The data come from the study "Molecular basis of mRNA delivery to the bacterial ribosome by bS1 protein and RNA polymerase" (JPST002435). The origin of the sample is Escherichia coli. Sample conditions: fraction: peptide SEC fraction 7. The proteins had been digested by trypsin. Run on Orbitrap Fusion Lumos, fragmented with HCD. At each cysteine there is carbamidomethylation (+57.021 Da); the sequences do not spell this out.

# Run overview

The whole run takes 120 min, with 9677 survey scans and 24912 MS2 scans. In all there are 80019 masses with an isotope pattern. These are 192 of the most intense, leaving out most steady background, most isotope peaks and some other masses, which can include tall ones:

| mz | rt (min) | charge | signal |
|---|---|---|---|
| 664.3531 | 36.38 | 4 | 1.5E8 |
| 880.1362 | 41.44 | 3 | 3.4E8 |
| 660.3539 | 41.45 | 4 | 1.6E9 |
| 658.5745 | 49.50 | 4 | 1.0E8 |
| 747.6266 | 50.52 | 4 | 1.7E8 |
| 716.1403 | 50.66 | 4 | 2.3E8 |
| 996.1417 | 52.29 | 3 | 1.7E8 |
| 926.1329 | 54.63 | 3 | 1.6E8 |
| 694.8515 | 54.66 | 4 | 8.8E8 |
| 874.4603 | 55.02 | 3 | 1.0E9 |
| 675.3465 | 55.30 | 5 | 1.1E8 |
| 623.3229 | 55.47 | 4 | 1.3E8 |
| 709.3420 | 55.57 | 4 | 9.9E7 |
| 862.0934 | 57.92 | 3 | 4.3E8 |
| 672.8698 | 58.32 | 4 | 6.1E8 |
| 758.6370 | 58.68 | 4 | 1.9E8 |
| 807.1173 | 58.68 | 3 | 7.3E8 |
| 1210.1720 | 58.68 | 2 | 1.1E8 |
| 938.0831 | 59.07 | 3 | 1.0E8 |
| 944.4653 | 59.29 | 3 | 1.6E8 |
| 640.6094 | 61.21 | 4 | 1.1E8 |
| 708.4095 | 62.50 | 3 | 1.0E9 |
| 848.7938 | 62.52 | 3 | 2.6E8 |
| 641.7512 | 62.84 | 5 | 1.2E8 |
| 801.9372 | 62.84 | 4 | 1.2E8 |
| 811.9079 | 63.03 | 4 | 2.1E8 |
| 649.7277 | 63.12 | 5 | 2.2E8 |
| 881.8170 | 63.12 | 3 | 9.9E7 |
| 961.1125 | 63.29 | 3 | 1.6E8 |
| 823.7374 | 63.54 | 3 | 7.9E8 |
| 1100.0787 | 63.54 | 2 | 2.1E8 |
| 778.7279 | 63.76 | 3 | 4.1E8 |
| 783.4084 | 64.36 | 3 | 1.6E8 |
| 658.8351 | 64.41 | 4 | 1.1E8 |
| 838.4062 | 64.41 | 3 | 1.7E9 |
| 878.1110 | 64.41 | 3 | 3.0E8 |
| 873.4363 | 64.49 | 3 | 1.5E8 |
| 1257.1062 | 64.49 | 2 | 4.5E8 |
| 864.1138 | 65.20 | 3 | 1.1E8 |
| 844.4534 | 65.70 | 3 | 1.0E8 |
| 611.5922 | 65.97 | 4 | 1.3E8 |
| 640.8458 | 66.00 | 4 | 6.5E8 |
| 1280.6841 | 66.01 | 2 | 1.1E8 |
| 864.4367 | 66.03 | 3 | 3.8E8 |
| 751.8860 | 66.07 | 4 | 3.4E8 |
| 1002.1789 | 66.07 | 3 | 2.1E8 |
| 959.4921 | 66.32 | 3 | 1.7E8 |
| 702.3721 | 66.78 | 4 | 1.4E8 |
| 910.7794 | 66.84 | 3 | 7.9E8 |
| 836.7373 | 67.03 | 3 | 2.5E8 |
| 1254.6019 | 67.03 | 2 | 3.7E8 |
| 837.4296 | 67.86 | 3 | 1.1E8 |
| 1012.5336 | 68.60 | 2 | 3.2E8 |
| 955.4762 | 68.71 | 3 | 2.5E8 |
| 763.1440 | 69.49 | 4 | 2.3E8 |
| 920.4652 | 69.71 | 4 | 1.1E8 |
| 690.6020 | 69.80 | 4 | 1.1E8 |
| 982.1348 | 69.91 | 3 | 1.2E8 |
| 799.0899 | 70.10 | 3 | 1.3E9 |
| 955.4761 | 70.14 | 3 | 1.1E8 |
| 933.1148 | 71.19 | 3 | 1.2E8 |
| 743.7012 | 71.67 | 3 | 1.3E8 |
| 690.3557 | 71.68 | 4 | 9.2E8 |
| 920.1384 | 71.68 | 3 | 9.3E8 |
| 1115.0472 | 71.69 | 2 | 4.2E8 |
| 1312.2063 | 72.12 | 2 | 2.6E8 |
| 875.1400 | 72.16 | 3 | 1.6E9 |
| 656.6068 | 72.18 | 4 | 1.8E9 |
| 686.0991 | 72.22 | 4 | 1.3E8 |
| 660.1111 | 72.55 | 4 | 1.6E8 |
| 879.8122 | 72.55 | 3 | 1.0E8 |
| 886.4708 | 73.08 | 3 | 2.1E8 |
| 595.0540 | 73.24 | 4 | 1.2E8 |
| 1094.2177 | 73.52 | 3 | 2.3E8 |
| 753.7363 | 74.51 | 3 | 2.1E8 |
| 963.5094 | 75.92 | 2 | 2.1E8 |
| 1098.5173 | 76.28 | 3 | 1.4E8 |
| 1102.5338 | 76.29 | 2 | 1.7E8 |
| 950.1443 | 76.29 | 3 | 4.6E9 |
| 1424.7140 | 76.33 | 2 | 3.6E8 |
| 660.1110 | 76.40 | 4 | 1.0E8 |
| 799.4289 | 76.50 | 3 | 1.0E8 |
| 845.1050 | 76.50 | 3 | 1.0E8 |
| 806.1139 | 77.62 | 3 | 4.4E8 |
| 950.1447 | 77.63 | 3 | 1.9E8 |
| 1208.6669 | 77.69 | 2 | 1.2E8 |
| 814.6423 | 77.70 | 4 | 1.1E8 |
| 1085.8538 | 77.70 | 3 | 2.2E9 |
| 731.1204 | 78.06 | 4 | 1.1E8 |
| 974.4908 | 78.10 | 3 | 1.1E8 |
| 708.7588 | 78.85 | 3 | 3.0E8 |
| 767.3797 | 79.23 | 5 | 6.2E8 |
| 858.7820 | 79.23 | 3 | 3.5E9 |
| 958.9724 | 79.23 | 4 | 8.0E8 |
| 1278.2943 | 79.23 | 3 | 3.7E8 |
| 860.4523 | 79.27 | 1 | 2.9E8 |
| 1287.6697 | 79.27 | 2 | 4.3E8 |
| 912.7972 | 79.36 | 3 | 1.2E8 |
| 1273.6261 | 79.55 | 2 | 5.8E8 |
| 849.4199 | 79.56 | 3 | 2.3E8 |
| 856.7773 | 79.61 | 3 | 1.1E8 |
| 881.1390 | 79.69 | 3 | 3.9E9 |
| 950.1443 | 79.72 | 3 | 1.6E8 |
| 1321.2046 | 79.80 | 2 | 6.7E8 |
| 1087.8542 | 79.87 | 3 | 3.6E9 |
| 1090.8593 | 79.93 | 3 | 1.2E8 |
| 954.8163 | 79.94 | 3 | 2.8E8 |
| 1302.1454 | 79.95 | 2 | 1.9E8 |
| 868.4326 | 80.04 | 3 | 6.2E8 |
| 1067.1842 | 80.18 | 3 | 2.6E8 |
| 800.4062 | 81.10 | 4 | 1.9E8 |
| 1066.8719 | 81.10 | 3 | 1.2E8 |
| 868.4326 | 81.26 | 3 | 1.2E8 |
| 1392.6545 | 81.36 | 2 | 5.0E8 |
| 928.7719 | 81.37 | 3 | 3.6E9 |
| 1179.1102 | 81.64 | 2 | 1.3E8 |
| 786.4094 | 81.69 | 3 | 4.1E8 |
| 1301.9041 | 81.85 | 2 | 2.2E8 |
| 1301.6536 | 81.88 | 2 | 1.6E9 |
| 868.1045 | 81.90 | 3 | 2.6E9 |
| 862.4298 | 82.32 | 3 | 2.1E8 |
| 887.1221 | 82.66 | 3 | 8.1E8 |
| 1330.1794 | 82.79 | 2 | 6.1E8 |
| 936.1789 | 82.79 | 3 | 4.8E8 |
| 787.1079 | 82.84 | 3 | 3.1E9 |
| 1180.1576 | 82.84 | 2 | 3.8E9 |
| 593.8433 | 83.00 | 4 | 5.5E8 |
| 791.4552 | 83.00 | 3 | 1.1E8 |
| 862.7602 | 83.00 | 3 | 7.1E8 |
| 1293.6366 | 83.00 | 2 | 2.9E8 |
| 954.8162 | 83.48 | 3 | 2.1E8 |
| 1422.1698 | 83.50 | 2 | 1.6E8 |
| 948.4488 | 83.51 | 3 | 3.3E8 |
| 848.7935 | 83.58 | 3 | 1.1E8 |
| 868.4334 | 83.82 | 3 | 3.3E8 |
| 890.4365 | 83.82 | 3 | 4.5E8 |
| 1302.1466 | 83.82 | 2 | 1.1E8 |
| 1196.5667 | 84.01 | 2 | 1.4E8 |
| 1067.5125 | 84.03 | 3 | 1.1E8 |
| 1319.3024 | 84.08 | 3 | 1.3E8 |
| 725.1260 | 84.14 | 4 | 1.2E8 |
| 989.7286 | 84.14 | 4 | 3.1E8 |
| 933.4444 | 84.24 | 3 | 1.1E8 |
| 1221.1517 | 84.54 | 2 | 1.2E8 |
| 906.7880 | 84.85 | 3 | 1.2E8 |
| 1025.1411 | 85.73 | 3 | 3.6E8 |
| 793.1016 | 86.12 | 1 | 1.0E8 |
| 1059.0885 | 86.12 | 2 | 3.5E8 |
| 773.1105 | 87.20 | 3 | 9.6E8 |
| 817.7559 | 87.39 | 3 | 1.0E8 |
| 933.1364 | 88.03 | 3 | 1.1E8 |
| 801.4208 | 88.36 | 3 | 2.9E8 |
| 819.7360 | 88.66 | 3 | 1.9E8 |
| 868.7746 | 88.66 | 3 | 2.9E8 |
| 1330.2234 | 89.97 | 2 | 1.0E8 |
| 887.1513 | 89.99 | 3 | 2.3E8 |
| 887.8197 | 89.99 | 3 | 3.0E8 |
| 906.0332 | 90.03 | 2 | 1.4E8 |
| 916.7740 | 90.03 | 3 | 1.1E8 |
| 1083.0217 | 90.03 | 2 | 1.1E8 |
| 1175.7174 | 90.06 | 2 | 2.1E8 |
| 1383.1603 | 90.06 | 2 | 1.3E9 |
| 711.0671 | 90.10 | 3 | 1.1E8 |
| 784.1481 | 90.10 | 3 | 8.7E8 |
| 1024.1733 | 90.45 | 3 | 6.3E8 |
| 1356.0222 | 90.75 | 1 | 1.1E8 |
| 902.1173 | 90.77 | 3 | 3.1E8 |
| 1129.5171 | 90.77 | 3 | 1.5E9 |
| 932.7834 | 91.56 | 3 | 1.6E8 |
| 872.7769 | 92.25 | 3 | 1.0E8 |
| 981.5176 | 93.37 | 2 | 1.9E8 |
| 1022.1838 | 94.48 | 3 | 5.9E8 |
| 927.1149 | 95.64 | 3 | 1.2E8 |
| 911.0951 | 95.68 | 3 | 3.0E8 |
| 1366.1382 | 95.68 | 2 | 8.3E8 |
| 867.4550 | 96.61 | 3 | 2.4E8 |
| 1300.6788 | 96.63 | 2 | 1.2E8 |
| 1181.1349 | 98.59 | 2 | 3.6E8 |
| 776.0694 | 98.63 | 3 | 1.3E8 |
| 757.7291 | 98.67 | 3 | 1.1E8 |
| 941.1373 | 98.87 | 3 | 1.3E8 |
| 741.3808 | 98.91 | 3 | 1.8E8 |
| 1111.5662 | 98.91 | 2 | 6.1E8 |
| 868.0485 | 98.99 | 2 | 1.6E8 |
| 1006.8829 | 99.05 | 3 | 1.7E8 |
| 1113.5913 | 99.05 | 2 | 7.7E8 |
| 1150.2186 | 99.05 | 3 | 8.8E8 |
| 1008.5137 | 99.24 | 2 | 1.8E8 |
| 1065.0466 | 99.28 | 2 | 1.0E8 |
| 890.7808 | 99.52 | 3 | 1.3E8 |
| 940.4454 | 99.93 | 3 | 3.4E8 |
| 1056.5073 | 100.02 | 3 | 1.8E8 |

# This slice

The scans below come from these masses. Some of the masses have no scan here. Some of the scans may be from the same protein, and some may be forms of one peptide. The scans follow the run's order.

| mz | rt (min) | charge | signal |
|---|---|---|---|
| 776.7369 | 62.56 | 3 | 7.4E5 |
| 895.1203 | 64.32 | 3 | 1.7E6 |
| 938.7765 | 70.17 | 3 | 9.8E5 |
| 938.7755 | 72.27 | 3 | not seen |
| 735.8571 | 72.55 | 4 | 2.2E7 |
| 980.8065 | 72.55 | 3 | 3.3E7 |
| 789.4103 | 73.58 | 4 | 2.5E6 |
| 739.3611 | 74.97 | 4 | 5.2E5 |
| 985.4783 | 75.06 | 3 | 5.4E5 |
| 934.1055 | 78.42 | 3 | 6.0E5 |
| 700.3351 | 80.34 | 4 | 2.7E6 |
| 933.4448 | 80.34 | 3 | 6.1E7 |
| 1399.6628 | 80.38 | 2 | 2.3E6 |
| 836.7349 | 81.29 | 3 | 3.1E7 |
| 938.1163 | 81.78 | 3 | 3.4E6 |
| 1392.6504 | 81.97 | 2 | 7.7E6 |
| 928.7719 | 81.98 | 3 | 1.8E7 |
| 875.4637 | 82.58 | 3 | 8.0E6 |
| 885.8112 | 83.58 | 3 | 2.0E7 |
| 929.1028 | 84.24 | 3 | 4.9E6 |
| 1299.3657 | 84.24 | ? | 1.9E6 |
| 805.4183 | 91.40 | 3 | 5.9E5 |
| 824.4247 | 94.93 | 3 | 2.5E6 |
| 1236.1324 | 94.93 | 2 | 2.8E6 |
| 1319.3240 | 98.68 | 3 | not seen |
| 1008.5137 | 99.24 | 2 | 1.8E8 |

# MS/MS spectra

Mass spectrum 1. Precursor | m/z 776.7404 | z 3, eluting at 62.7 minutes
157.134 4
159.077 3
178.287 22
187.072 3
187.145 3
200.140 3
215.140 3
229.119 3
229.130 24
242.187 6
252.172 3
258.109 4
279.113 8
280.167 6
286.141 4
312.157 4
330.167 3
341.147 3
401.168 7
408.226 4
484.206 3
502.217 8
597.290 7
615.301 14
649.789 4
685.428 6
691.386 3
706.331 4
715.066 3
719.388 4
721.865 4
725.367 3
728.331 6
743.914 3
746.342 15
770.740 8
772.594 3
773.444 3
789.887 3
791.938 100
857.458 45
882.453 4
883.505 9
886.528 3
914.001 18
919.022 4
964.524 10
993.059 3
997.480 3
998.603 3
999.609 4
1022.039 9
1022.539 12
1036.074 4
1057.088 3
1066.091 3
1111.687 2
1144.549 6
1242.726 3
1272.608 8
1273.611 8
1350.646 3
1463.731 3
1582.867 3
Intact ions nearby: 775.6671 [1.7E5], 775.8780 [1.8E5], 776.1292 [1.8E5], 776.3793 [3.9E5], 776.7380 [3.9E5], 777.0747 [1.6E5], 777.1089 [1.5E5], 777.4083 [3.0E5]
Best match: GDLDTLMPQDMINAKPISAAVK
ID confidence: 90%
Other contenders: none
Peak labels: 159.077: int(SA); 187.145: int(TL-CO); 200.140: int(AK); 215.140: int(TL); 229.119: int(DL); 286.141: b3; 312.157: int(LDT-H2O); 330.167: int(LDT); 341.147: int(PQD); 401.168: b4; 484.206: b5-H2O; 502.217: b5; 597.290: b6-H2O; 615.301: b6; 685.428: y7; 719.388: y20+++; 728.331: b7-H2O; 746.342: b7; 770.740: prec-H2O+++; 791.938: y15++; 857.458: y16++; 914.001: y17++; 964.524: y18++; 998.603: y10; 999.609: y10 isotope; 1022.039: y19++; 1022.539: y19++ isotope; 1111.687: y11; 1242.726: y12; 1582.867: y15

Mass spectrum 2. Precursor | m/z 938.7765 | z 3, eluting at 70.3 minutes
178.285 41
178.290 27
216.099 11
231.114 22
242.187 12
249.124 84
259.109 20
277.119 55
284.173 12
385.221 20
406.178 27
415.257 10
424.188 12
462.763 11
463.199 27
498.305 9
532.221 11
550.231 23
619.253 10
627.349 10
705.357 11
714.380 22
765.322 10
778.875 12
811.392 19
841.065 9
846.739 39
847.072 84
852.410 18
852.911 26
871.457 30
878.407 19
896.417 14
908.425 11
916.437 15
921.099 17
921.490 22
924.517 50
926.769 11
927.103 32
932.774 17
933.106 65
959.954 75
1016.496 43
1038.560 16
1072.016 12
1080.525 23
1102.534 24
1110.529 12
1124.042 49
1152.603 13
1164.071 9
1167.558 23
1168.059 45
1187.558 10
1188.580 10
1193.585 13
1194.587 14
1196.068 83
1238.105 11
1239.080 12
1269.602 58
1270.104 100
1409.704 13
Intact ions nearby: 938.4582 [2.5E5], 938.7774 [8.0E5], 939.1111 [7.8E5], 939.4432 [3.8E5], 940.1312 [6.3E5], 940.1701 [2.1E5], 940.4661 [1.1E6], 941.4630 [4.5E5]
Best match: none found

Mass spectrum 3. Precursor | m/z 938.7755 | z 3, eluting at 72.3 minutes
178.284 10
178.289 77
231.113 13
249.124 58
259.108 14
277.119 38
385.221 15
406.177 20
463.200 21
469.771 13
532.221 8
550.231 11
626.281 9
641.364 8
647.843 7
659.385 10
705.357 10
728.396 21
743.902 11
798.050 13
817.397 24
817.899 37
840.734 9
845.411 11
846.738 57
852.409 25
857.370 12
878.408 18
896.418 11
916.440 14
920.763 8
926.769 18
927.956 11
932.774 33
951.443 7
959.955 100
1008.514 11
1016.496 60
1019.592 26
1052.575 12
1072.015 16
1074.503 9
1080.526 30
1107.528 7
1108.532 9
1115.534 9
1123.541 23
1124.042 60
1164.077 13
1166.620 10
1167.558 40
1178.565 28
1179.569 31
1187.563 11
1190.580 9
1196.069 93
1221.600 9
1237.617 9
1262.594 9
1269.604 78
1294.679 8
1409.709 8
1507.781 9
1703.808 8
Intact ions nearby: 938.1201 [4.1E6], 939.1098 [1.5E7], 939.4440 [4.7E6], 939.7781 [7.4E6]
Best match: EFFGSSQLSQFM(ox)DQNNPLSE(me)ITHK
ID confidence: 85%
Other contenders: none
Peak labels: 249.124: a2; 259.108: b2-H2O; 277.119: b2; 385.221: y3; 406.177: b3-H2O; 463.200: b4-H2O; 469.771: y8++; 550.231: b5-H2O; 641.364: y5; 647.843: y11++; 705.357: y12++; 728.396: y6; 846.738: y22+++; 852.409: y14++; 878.408: b8-H2O; 896.418: b8; 916.440: y15++; 927.956: y16-CH4SO++; 932.774: prec-H2O+++; 951.443: y16-NH3++; 959.955: y16++; 1016.496: y17++; 1052.575: y9; 1072.015: y18-NH3++; 1080.526: y18++; 1115.534: y19-NH3++; 1124.042: y19++; 1164.077: y21-CH4SO++; 1166.620: y10; 1167.558: y20++; 1187.563: y21-NH3++; 1196.069: y21++; 1269.604: y22++; 1294.679: y11; 1409.709: y12; 1703.808: y14

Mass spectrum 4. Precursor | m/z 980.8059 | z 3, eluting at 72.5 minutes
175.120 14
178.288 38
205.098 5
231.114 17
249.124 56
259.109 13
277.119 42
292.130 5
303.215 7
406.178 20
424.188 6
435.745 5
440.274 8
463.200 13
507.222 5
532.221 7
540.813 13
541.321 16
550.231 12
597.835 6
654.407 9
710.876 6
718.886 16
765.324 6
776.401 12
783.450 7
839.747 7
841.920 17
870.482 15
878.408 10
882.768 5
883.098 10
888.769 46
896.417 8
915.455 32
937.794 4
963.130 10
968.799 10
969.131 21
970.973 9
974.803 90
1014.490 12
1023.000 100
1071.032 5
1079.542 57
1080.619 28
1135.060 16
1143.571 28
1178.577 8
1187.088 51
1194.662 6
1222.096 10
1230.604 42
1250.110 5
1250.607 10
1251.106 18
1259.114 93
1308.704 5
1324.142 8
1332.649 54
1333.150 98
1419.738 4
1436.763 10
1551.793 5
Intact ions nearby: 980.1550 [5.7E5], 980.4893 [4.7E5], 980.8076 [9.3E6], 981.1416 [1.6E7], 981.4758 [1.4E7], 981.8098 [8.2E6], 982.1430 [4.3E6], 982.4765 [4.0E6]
Against scan 3, this peptide measures about 126.09 Da heavier. Shared peaks include that scan's b2 and b8. Moved by the same mass, divided by the ion's charge: that scan's y14++ to 915.455 (y15++ here), y16++ to 1023.000 (y17++ here), y17++ to 1079.542 (y18++ here), y18++ to 1143.571 (y19++ here), y19++ to 1187.088 (y20++ here).
Best match: EFFGSSQLSQFMDQNNPLSEITHKR
ID confidence: 99%
Other contenders: none
Peak labels: 175.120: y1; 205.098: int(FG); 249.124: a2; 259.109: b2-H2O; 277.119: b2; 292.130: int(FGS); 303.215: y2; 406.178: b3-H2O; 424.188: b3; 435.745: y7++; 440.274: y3; 463.200: b4-H2O; 540.813: y9++; 541.321: y4; 550.231: b5-H2O; 597.835: y10++; 654.407: y5; 718.886: y12++; 765.324: b7-H2O; 776.401: y13++; 783.450: y6; 839.747: y22+++; 841.920: y14++; 870.482: y7; 878.408: b8-H2O; 888.769: y23+++; 896.417: b8; 915.455: y15++; 937.794: y24+++; 970.973: y16-NH3++; 974.803: prec-H2O+++; 1014.490: y17-NH3++; 1023.000: y17++; 1071.032: y18-NH3++; 1079.542: y18++; 1080.619: y9; 1135.060: y19-NH3++; 1143.571: y19++; 1178.577: y20-NH3++; 1187.088: y20++; 1194.662: y10; 1222.096: y21-NH3++; 1230.604: y21++; 1250.110: y22-H2O++; 1250.607: y22-NH3++; 1251.106: y22-NH3++ isotope; 1259.114: y22++; 1308.704: y11; 1324.142: y23-NH3++; 1332.649: y23++; 1333.150: y23++ isotope; 1419.738: y12-NH3; 1436.763: y12; 1551.793: y13

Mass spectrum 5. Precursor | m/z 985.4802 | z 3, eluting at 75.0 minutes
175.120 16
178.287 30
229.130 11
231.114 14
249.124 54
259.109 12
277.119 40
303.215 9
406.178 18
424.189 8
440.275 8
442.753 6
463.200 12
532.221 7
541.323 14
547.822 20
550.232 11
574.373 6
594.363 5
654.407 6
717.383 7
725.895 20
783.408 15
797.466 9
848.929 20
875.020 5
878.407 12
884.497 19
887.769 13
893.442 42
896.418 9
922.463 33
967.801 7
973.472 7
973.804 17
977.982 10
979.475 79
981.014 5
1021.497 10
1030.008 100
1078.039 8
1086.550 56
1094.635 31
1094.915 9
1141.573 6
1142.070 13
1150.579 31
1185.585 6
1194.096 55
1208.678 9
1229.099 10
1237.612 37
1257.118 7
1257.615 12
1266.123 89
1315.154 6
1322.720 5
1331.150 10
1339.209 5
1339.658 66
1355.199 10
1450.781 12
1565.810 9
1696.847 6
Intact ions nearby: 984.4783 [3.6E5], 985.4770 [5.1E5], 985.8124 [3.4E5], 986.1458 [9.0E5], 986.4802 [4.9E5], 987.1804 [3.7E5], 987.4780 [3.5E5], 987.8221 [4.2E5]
Against scan 4, this peptide measures about 14.02 Da heavier. The peaks in common include scan 4's b2, b3, b8, y1, y2, y3, y4 and y5. Moved by the same mass, divided by the ion's charge: scan 4's y6 to 797.466, y7 to 884.497, y7++ to 442.753, y9 to 1094.635, y9++ to 547.822.
Best match: EFFGSSQLSQFMDQNNPLSE(me)ITHKR
ID confidence: 90%
Other contenders: none
Peak labels: 175.120: y1; 249.124: a2; 259.109: b2-H2O; 277.119: b2; 303.215: y2; 406.178: b3-H2O; 424.189: b3; 440.275: y3; 442.753: y7++; 463.200: b4-H2O; 541.323: y4; 547.822: y9++; 550.232: b5-H2O; 654.407: y5; 717.383: y12-NH3++; 725.895: y12++; 783.408: y13++; 797.466: y6; 848.929: y14++; 878.407: b8-H2O; 884.497: y7; 893.442: y23+++; 896.418: b8; 922.463: y15++; 977.982: y16-NH3++; 979.475: prec-H2O+++; 1021.497: y17-NH3++; 1030.008: y17++; 1078.039: y18-NH3++; 1086.550: y18++; 1094.635: y9; 1141.573: y19-H2O++; 1142.070: y19-NH3++; 1150.579: y19++; 1185.585: y20-NH3++; 1194.096: y20++; 1208.678: y10; 1229.099: y21-NH3++; 1237.612: y21++; 1257.118: y22-H2O++; 1257.615: y22-NH3++; 1266.123: y22++; 1322.720: y11; 1331.150: y23-NH3++; 1339.658: y23++; 1450.781: y12; 1565.810: y13; 1696.847: y14

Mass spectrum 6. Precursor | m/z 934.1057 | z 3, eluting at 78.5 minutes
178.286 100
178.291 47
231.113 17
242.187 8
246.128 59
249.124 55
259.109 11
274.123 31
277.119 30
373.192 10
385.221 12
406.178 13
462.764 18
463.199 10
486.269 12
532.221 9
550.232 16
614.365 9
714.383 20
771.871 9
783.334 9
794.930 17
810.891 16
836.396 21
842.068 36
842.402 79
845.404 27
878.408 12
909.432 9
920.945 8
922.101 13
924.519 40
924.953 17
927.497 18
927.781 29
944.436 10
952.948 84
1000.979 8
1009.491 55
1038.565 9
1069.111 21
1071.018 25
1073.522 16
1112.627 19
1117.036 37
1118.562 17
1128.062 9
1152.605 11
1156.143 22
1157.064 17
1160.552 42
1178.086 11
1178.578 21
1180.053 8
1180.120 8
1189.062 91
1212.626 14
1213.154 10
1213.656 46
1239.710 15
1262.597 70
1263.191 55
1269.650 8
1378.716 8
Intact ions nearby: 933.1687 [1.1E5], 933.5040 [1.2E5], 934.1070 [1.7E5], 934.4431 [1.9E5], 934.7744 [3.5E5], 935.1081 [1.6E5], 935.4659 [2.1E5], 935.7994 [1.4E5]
Relative to scan 3, the neutral mass is about 14.01 Da lighter. The peaks in common include that scan's b2 and y3. Moved by the same mass, divided by the ion's charge: scan 3's y6 to 714.383, y8++ to 462.764, y9 to 1038.565, y10 to 1152.605, y14++ to 845.404.
Best match: EFFGSSQLSQFM(ox)DQNNPLSEITHK
ID confidence: 99%
Other contenders: none
Peak labels: 249.124: a2; 259.109: b2-H2O; 277.119: b2; 385.221: y3; 406.178: b3-H2O; 462.764: y8++; 463.199: b4-H2O; 550.232: b5-H2O; 714.383: y6; 771.871: y13++; 783.334: b7; 836.396: y14-H2O++; 842.068: y22+++; 842.402: y22+++ isotope; 845.404: y14++; 878.408: b8-H2O; 909.432: y15++; 920.945: y16-CH4SO++; 924.519: y8; 944.436: y16-NH3++; 952.948: y16++; 1000.979: y17-NH3++; 1009.491: y17++; 1038.565: y9; 1073.522: y18++; 1117.036: y19++; 1152.605: y10; 1157.064: y21-CH4SO++; 1160.552: y20++; 1180.053: y21-H2O++; 1189.062: y21++; 1262.597: y22++
Likely also present: CIVDSSGEALSAALAIGNIELVKPNQK/3 at m/z 933.16, with 274.123: b2; 373.192: b3; 486.269: y4; 614.365: y5; 1239.710: y11

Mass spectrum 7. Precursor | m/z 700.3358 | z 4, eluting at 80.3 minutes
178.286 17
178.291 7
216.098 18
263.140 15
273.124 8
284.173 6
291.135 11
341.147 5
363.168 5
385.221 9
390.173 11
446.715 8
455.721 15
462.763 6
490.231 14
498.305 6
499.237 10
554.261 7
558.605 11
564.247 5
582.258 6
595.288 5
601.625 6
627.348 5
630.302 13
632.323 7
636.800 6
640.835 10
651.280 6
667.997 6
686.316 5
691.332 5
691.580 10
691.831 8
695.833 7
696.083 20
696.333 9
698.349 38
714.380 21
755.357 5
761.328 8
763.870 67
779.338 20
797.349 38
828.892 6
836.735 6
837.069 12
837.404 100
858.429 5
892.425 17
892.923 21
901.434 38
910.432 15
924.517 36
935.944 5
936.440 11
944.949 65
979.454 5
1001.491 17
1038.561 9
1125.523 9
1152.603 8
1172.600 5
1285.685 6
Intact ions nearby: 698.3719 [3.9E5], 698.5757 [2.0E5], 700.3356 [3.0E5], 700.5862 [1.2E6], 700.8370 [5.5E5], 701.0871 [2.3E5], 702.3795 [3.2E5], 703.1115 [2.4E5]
Relative to scan 5, the neutral mass is about 156.10 Da lighter. Shifted by that mass: scan 5's y3 to 284.173 (y2 here), y4 to 385.221 (y3 here), y5 to 498.305 (y4 here).
Best match: E(me)FFGSSQLSQFMDQNNPLSEITHK
ID confidence: 90%
Other contenders: none
Peak labels: 216.098: int(SQ); 263.140: a2; 273.124: b2-H2O; 284.173: y2; 291.135: b2; 363.168: int(SQF); 385.221: y3; 462.763: y8++; 498.305: y4; 554.261: a5; 558.605: y14+++; 564.247: b5-H2O; 582.258: b5; 627.348: y5; 630.302: y16+++; 632.323: y11-NH3++; 640.835: y11++; 651.280: b6-H2O; 667.997: y17+++; 695.833: prec-H2O++++; 696.083: prec-NH3++++; 696.333: prec-NH3++++ isotope; 698.349: y12++; 714.380: y6; 755.357: y13-NH3++; 763.870: y13++; 779.338: b7-H2O; 797.349: b7; 828.892: y14-NH3++; 836.735: y22+++; 837.069: y22+++ isotope; 837.404: y14++; 892.425: b8-H2O; 892.923: y15-NH3++; 901.434: y15++; 910.432: b8; 924.517: y8; 935.944: y16-H2O++; 936.440: y16-NH3++; 944.949: y16++; 979.454: b9-H2O; 1001.491: y17++; 1038.561: y9; 1125.523: b10; 1152.603: y10

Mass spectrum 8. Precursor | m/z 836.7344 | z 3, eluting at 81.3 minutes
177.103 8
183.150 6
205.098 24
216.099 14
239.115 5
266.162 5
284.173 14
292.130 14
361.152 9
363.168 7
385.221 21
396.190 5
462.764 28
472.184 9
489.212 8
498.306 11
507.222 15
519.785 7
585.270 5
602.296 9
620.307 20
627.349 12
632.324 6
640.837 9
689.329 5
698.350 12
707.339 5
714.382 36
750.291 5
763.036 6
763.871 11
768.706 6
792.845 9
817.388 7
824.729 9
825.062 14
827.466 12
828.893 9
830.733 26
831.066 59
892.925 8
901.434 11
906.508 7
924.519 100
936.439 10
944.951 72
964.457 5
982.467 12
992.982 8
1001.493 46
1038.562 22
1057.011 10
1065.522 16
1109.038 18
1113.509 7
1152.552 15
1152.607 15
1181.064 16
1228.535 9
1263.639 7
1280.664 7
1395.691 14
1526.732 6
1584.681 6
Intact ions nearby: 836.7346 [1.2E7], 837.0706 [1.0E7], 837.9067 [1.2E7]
Relative to scan 7, the neutral mass is about 290.13 Da lighter. The peaks in common include that scan's y9, y10, y11++, y12++, y13++, y15++, y16++ and y17++. Moved by the same mass: scan 7's b5 to 292.130 (b3 here), b7 to 507.222 (b5 here), b8 to 620.307 (b6 here).
Best match: FGSSQLSQFMDQNNPLSEITHK
ID confidence: 99%
Other contenders: none
Peak labels: 177.103: a2; 205.098: b2; 216.099: int(SQ); 239.115: int(TH); 266.162: y2-H2O; 284.173: y2; 292.130: b3; 361.152: b4-H2O; 363.168: int(SQF); 385.221: y3; 462.764: y8++; 472.184: int(DQNN); 489.212: b5-H2O; 498.306: y4; 507.222: b5; 519.785: y9++; 602.296: b6-H2O; 620.307: b6; 627.349: y5; 632.324: y11-NH3++; 640.837: y11++; 689.329: b7-H2O; 698.350: y12++; 707.339: b7; 714.382: y6; 763.871: y13++; 768.706: y20+++; 817.388: b8-H2O; 827.466: y7; 828.893: y14-NH3++; 830.733: prec-H2O+++; 831.066: prec-NH3+++; 892.925: y15-NH3++; 901.434: y15++; 906.508: y8-H2O; 924.519: y8; 936.439: y16-NH3++; 944.951: y16++; 964.457: b9-H2O; 982.467: b9; 992.982: y17-NH3++; 1001.493: y17++; 1038.562: y9; 1057.011: y18-NH3++; 1065.522: y18++; 1109.038: y19++; 1113.509: b10; 1152.552: y20++; 1152.607: y10; 1181.064: y21++; 1228.535: b11; 1263.639: y11-NH3; 1280.664: y11; 1395.691: y12; 1526.732: y13; 1584.681: b14

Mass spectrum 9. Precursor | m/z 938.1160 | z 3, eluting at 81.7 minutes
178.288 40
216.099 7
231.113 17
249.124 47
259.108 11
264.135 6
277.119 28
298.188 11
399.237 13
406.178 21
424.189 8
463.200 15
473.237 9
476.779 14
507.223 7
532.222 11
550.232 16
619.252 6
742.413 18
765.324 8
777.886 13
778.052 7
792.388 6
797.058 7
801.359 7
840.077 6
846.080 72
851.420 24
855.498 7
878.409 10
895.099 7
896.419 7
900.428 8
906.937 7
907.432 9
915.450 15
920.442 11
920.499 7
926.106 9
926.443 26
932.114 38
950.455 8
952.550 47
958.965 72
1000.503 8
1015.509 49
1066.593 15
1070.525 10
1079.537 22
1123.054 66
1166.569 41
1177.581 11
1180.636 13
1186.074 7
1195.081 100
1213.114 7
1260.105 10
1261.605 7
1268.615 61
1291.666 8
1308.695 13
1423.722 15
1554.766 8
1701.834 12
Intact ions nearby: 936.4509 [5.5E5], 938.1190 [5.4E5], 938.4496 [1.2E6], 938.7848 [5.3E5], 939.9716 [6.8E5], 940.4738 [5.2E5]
Best match: unknown

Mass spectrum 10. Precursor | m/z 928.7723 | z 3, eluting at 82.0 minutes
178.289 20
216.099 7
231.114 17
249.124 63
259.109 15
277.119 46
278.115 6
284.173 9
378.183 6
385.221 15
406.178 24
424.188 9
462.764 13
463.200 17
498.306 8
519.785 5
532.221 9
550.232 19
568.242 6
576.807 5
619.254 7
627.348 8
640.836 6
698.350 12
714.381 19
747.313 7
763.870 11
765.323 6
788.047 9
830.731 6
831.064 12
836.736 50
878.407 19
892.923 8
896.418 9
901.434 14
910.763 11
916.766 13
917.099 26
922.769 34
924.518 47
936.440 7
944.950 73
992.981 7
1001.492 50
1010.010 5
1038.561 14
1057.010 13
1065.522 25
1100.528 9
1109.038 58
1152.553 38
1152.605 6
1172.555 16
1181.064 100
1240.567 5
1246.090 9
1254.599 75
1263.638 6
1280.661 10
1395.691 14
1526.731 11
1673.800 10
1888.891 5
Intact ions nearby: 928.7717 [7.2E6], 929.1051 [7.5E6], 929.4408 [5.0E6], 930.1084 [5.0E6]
Against scan 7, this peptide measures about 14.02 Da lighter. Recurring here: scan 7's y10, y11++, y12++, y13++, y15++, y16++, y17++ and y22+++. Shifted by that mass: scan 7's b2 to 277.119, b5 to 568.242, b8 to 896.418.
Best match: EFFGSSQLSQFMDQNNPLSEITHK
ID confidence: 99%
Other contenders: none
Peak labels: 216.099: int(SQ); 249.124: a2; 259.109: b2-H2O; 277.119: b2; 284.173: y2; 385.221: y3; 406.178: b3-H2O; 424.188: b3; 462.764: y8++; 463.200: b4-H2O; 498.306: y4; 519.785: y9++; 550.232: b5-H2O; 568.242: b5; 576.807: y10++; 627.348: y5; 640.836: y11++; 698.350: y12++; 714.381: y6; 763.870: y13++; 765.323: b7-H2O; 836.736: y22+++; 878.407: b8-H2O; 892.923: y15-NH3++; 896.418: b8; 901.434: y15++; 922.769: prec-H2O+++; 924.518: y8; 936.440: y16-NH3++; 944.950: y16++; 992.981: y17-NH3++; 1001.492: y17++; 1038.561: y9; 1057.010: y18-NH3++; 1065.522: y18++; 1100.528: y19-NH3++; 1109.038: y19++; 1152.553: y20++; 1152.605: y10; 1172.555: y21-NH3++; 1181.064: y21++; 1240.567: b11-H2O; 1246.090: y22-NH3++; 1254.599: y22++; 1263.638: y11-NH3; 1280.661: y11; 1395.691: y12; 1526.731: y13; 1673.800: y14; 1888.891: y16

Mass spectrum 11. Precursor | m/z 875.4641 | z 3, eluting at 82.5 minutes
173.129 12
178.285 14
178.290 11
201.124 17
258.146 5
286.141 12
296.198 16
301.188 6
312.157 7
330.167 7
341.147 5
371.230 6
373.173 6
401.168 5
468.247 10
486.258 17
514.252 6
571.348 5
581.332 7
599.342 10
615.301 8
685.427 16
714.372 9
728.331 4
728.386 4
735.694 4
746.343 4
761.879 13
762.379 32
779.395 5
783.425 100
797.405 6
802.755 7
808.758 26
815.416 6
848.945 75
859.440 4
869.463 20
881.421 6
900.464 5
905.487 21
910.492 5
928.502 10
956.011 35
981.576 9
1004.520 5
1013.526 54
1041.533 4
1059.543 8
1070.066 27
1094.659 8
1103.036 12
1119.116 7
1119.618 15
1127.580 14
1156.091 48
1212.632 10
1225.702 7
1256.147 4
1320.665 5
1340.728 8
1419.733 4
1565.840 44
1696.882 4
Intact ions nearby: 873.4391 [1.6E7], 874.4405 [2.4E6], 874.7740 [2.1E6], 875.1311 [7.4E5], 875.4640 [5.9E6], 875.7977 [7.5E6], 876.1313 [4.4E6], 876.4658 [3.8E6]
Best match: LSLGDLDTLMPQDMIN(-nh3)AKPISAAVK
ID confidence: 70%
Other contenders: none
Peak labels: 173.129: a2; 201.124: b2; 258.146: int(SLG); 286.141: int(LGD); 296.198: b3-H2O; 312.157: int(LDT-H2O); 330.167: int(LDT); 341.147: int(PQD); 371.230: b4; 373.173: int(SLGD); 401.168: int(GDLD); 468.247: b5-H2O; 486.258: b5; 571.348: y6-NH3; 581.332: b6-H2O; 599.342: b6; 685.427: y7; 714.372: b7; 783.425: y15++; 797.405: b8-H2O; 808.758: y23+++; 815.416: b8; 848.945: y16++; 869.463: prec-H2O+++; 905.487: y17++; 910.492: b9-H2O; 928.502: b9; 956.011: y18++; 981.576: y10; 1004.520: y19-H2O++; 1013.526: y19++; 1041.533: b10-H2O; 1059.543: b10; 1070.066: y20++; 1094.659: y11; 1127.580: y21++; 1156.091: y22++; 1212.632: y23++; 1225.702: y12; 1256.147: y24++; 1340.728: y13; 1565.840: y15; 1696.882: y16

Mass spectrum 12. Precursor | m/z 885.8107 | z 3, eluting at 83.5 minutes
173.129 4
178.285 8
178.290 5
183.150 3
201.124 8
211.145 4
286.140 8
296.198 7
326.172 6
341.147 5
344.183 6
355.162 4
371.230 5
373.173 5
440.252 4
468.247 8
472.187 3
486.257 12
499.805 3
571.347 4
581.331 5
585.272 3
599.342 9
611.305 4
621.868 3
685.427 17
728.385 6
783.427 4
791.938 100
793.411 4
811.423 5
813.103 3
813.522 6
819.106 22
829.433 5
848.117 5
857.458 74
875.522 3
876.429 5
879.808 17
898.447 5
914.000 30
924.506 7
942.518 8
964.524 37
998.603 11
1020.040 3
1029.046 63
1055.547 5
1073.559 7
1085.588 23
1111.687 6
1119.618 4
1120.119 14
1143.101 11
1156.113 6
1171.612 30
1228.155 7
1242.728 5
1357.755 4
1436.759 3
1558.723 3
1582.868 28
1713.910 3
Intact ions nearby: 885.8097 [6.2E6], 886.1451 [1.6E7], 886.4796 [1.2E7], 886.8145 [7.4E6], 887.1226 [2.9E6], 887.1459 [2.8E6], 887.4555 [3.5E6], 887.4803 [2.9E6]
Best match: none found

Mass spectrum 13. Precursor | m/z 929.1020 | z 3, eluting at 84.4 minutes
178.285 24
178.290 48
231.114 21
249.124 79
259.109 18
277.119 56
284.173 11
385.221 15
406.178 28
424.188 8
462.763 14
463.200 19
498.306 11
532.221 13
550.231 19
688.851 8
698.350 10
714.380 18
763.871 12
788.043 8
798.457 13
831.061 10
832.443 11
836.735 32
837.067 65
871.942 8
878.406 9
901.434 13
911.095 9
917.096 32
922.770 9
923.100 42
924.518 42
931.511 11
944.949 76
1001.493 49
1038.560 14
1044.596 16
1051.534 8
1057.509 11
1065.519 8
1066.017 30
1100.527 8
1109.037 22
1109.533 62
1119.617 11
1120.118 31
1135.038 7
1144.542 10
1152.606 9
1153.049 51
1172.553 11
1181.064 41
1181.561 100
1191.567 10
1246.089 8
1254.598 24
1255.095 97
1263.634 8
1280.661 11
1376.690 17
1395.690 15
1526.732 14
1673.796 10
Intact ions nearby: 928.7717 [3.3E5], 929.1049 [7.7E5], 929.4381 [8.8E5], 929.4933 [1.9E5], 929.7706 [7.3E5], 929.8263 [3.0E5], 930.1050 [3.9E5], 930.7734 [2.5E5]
Compared with scan 10, the neutral mass is about 0.99 Da heavier. Shared peaks include that scan's y12, y12++, y13, y13++, y14, y15++, y16++ and y17++. Shifted by that mass, divided by the ion's charge: that scan's y18++ to 1066.017, y19++ to 1109.533, y20++ to 1153.049, y21++ to 1181.561, y22++ to 1255.095.
Best match: EFFGSSQ(deam)LSQFMDQNNPLSEITHK
ID confidence: 75%
Other contenders: EFFGSSQLSQFMDQNNPLSEITHK selected as M+1 [20%]
A deamidated peptide is hard to tell from a heavier isotope of the unmodified one.
Peak labels for the leading candidate: 249.124: a2; 259.109: b2-H2O; 277.119: b2; 284.173: y2; 385.221: y3; 406.178: b3-H2O; 424.188: b3; 462.763: y8++; 463.200: b4-H2O; 498.306: y4; 550.231: b5-H2O; 698.350: y12++; 714.380: y6; 763.871: y13++; 788.043: y21+++; 837.067: y22+++; 901.434: y15++; 923.100: prec-H2O+++; 924.518: y8; 944.949: y16++; 1001.493: y17++; 1038.560: y9; 1057.509: y18-NH3++; 1066.017: y18++; 1100.527: y19-H2O++; 1109.533: y19++; 1144.542: y20-NH3++; 1152.606: y10; 1153.049: y20++; 1172.553: y21-H2O++; 1181.561: y21++; 1246.089: y22-H2O++; 1255.095: y22++; 1263.634: y11-NH3; 1280.661: y11; 1395.690: y12; 1526.732: y13; 1673.796: y14

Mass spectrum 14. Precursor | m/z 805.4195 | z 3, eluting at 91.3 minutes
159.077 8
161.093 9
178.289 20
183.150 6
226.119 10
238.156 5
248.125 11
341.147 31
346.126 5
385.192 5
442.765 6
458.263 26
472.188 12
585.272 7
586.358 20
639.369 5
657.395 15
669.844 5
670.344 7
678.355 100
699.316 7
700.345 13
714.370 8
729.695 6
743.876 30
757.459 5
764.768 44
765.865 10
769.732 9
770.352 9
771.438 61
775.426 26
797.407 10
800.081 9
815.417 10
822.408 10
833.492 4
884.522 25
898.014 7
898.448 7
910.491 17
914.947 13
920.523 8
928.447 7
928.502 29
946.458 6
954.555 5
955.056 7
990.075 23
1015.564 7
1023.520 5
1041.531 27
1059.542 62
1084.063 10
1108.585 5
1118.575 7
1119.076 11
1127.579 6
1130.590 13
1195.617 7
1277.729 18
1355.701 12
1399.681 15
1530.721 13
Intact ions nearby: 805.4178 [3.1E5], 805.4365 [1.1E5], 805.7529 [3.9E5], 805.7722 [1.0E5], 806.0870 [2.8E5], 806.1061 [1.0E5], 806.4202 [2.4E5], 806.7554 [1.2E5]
Best match: LSLGDLDTLMPQDMINAKPISAA
ID confidence: 99%
Other contenders: none
Peak labels: 159.077: int(SA); 161.093: y2; 226.119: int(PQ); 248.125: y3; 341.147: int(PQD); 442.765: y9++; 458.263: y5; 472.188: int(MPQD); 585.272: int(PQDMI); 586.358: y6; 657.395: y7; 669.844: y13-NH3++; 670.344: y13-NH3++ isotope; 678.355: y13++; 699.316: int(PQDMIN); 714.370: b7; 743.876: y14++; 771.438: y8; 797.407: b8-H2O; 815.417: b8; 884.522: y9; 910.491: b9-H2O; 928.502: b9; 1015.564: y10; 1041.531: b10-H2O; 1059.542: b10; 1084.063: b20++; 1118.575: b21-H2O++; 1119.076: b21-NH3++; 1127.579: b21++; 1130.590: y11; 1355.701: y13; 1399.681: b13; 1530.721: b14

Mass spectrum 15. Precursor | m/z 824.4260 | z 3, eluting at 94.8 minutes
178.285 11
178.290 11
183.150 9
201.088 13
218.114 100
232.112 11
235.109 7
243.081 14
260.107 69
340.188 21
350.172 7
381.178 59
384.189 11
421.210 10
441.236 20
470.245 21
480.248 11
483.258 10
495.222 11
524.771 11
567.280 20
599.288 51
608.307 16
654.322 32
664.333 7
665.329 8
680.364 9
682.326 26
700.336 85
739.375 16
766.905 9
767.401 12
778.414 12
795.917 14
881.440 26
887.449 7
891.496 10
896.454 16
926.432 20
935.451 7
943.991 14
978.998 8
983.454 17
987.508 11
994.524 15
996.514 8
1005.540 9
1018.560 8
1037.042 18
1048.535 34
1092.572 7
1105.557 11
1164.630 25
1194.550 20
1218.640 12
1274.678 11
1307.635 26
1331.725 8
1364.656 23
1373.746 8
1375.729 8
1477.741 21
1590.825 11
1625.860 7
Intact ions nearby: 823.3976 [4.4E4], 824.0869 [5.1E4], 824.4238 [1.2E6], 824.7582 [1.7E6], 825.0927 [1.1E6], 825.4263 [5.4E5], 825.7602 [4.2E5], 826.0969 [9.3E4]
Best match: VCPIETPEGPNIGLINSLSVYAQ
ID confidence: 99%
Other contenders: none
Peak labels: 201.088: y2-NH3; 218.114: y2; 232.112: a2; 235.109: int(YA); 260.107: b2; 340.188: int(PIE); 350.172: int(SVY); 381.178: y3; 421.210: int(SVYA); 441.236: int(PIET); 470.245: b4; 480.248: y4; 495.222: int(PEGPN); 567.280: y5; 599.288: b5; 608.307: int(PEGPNI); 680.364: y6; 682.326: b6-H2O; 700.336: b6; 767.401: y7; 881.440: y8; 926.432: b8; 983.454: b9; 994.524: y9; 1164.630: y11; 1194.550: b11; 1307.635: b12; 1364.656: b13; 1373.746: y13-H2O; 1477.741: b14; 1590.825: b15

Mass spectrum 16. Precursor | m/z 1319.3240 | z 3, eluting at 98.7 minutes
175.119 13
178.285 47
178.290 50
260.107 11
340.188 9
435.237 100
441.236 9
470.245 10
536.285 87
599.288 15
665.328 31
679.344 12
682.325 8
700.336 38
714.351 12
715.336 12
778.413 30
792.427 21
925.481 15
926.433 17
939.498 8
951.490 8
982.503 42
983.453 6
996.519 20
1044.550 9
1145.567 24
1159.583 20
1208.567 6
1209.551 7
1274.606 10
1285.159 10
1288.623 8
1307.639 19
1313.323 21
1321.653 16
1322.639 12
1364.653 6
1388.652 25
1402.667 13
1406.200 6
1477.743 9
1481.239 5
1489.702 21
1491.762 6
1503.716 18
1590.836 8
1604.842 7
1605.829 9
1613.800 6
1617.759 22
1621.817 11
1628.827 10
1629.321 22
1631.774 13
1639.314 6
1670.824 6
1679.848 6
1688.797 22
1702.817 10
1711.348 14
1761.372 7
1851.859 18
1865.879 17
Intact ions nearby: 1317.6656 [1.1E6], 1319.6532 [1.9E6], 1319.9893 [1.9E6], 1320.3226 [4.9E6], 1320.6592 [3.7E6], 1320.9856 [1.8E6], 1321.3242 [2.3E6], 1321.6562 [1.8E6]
Compared with scan 15, the neutral mass is about 1484.69 Da heavier. The peaks in common include that scan's b5, b6, b8, b9, b12, b13, b14 and b15. Moved by the same mass: scan 15's y2 to 1702.817 (y14 here), y3 to 1865.879 (y15 here).
Best match: VCPIETPEGPNIGLINSLSVYAQTNE(me)YGFLETPYR
ID confidence: 55%
Other contenders: none
Peak labels: 175.119: y1; 260.107: b2; 340.188: int(PIE); 435.237: y3; 441.236: int(PIET); 470.245: b4; 536.285: y4; 599.288: b5; 665.328: y5; 682.325: b6-H2O; 700.336: b6; 778.413: y6; 925.481: y7; 926.433: b8; 982.503: y8; 983.453: b9; 1145.567: y9; 1288.623: y10; 1307.639: b12; 1313.323: prec-H2O+++; 1364.653: b13; 1402.667: y11; 1477.743: b14; 1503.716: y12; 1590.836: b15; 1628.827: y29++; 1629.321: y29++ isotope; 1631.774: y13; 1670.824: y30-NH3++; 1702.817: y14; 1865.879: y15

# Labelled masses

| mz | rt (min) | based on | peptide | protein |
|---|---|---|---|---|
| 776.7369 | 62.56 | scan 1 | GDLDTLMPQDMINAKPISAAVK | rpoB |
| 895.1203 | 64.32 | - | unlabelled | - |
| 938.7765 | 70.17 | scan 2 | unlabelled | - |
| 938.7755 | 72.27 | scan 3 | EFFGSSQLSQFM(ox)DQNNPLSE(me)ITHK | rpoB |
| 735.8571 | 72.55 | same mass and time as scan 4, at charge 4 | EFFGSSQLSQFMDQNNPLSEITHKR | rpoB |
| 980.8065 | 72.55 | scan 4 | EFFGSSQLSQFMDQNNPLSEITHKR | rpoB |
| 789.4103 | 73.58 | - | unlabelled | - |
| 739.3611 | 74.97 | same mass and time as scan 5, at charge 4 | EFFGSSQLSQFMDQNNPLSE(me)ITHKR | rpoB |
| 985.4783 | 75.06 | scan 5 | EFFGSSQLSQFMDQNNPLSE(me)ITHKR | rpoB |
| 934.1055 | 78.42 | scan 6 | EFFGSSQLSQFM(ox)DQNNPLSEITHK | rpoB |
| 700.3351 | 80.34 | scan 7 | E(me)FFGSSQLSQFMDQNNPLSEITHK | rpoB |
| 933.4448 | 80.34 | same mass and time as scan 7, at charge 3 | E(me)FFGSSQLSQFMDQNNPLSEITHK | rpoB |
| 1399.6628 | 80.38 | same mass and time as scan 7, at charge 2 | E(me)FFGSSQLSQFMDQNNPLSEITHK | rpoB |
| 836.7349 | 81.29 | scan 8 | FGSSQLSQFMDQNNPLSEITHK | rpoB |
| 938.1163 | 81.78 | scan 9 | unlabelled | - |
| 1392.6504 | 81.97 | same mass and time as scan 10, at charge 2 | EFFGSSQLSQFMDQNNPLSEITHK | rpoB |
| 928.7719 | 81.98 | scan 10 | EFFGSSQLSQFMDQNNPLSEITHK | rpoB |
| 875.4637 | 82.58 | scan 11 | LSLGDLDTLMPQDMIN(-nh3)AKPISAAVK (uncertain) | rpoB, if the peptide is right |
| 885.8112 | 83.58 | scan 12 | unlabelled | - |
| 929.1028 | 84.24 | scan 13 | EFFGSSQ(deam)LSQFMDQNNPLSEITHK (uncertain) | rpoB |
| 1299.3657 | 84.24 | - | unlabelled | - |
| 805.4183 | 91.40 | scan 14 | LSLGDLDTLMPQDMINAKPISAA | rpoB |
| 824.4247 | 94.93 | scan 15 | VCPIETPEGPNIGLINSLSVYAQ | rpoB |
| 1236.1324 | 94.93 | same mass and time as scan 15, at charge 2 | VCPIETPEGPNIGLINSLSVYAQ | rpoB |
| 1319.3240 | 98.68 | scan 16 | VCPIETPEGPNIGLINSLSVYAQTNE(me)YGFLETPYR (uncertain) | rpoB, if the peptide is right |
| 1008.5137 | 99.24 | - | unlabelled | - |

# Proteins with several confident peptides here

- Scans 1, 3, 4, 5, 6, 7, 8, 10, 13, 14 and 15: 6 peptides of DNA-directed RNA polymerase subunit beta (rpoB, P0A8V4). These scans cover residues 479-528 and 558-580 of its 1342 residues. Scans 11 and 16 may belong here too.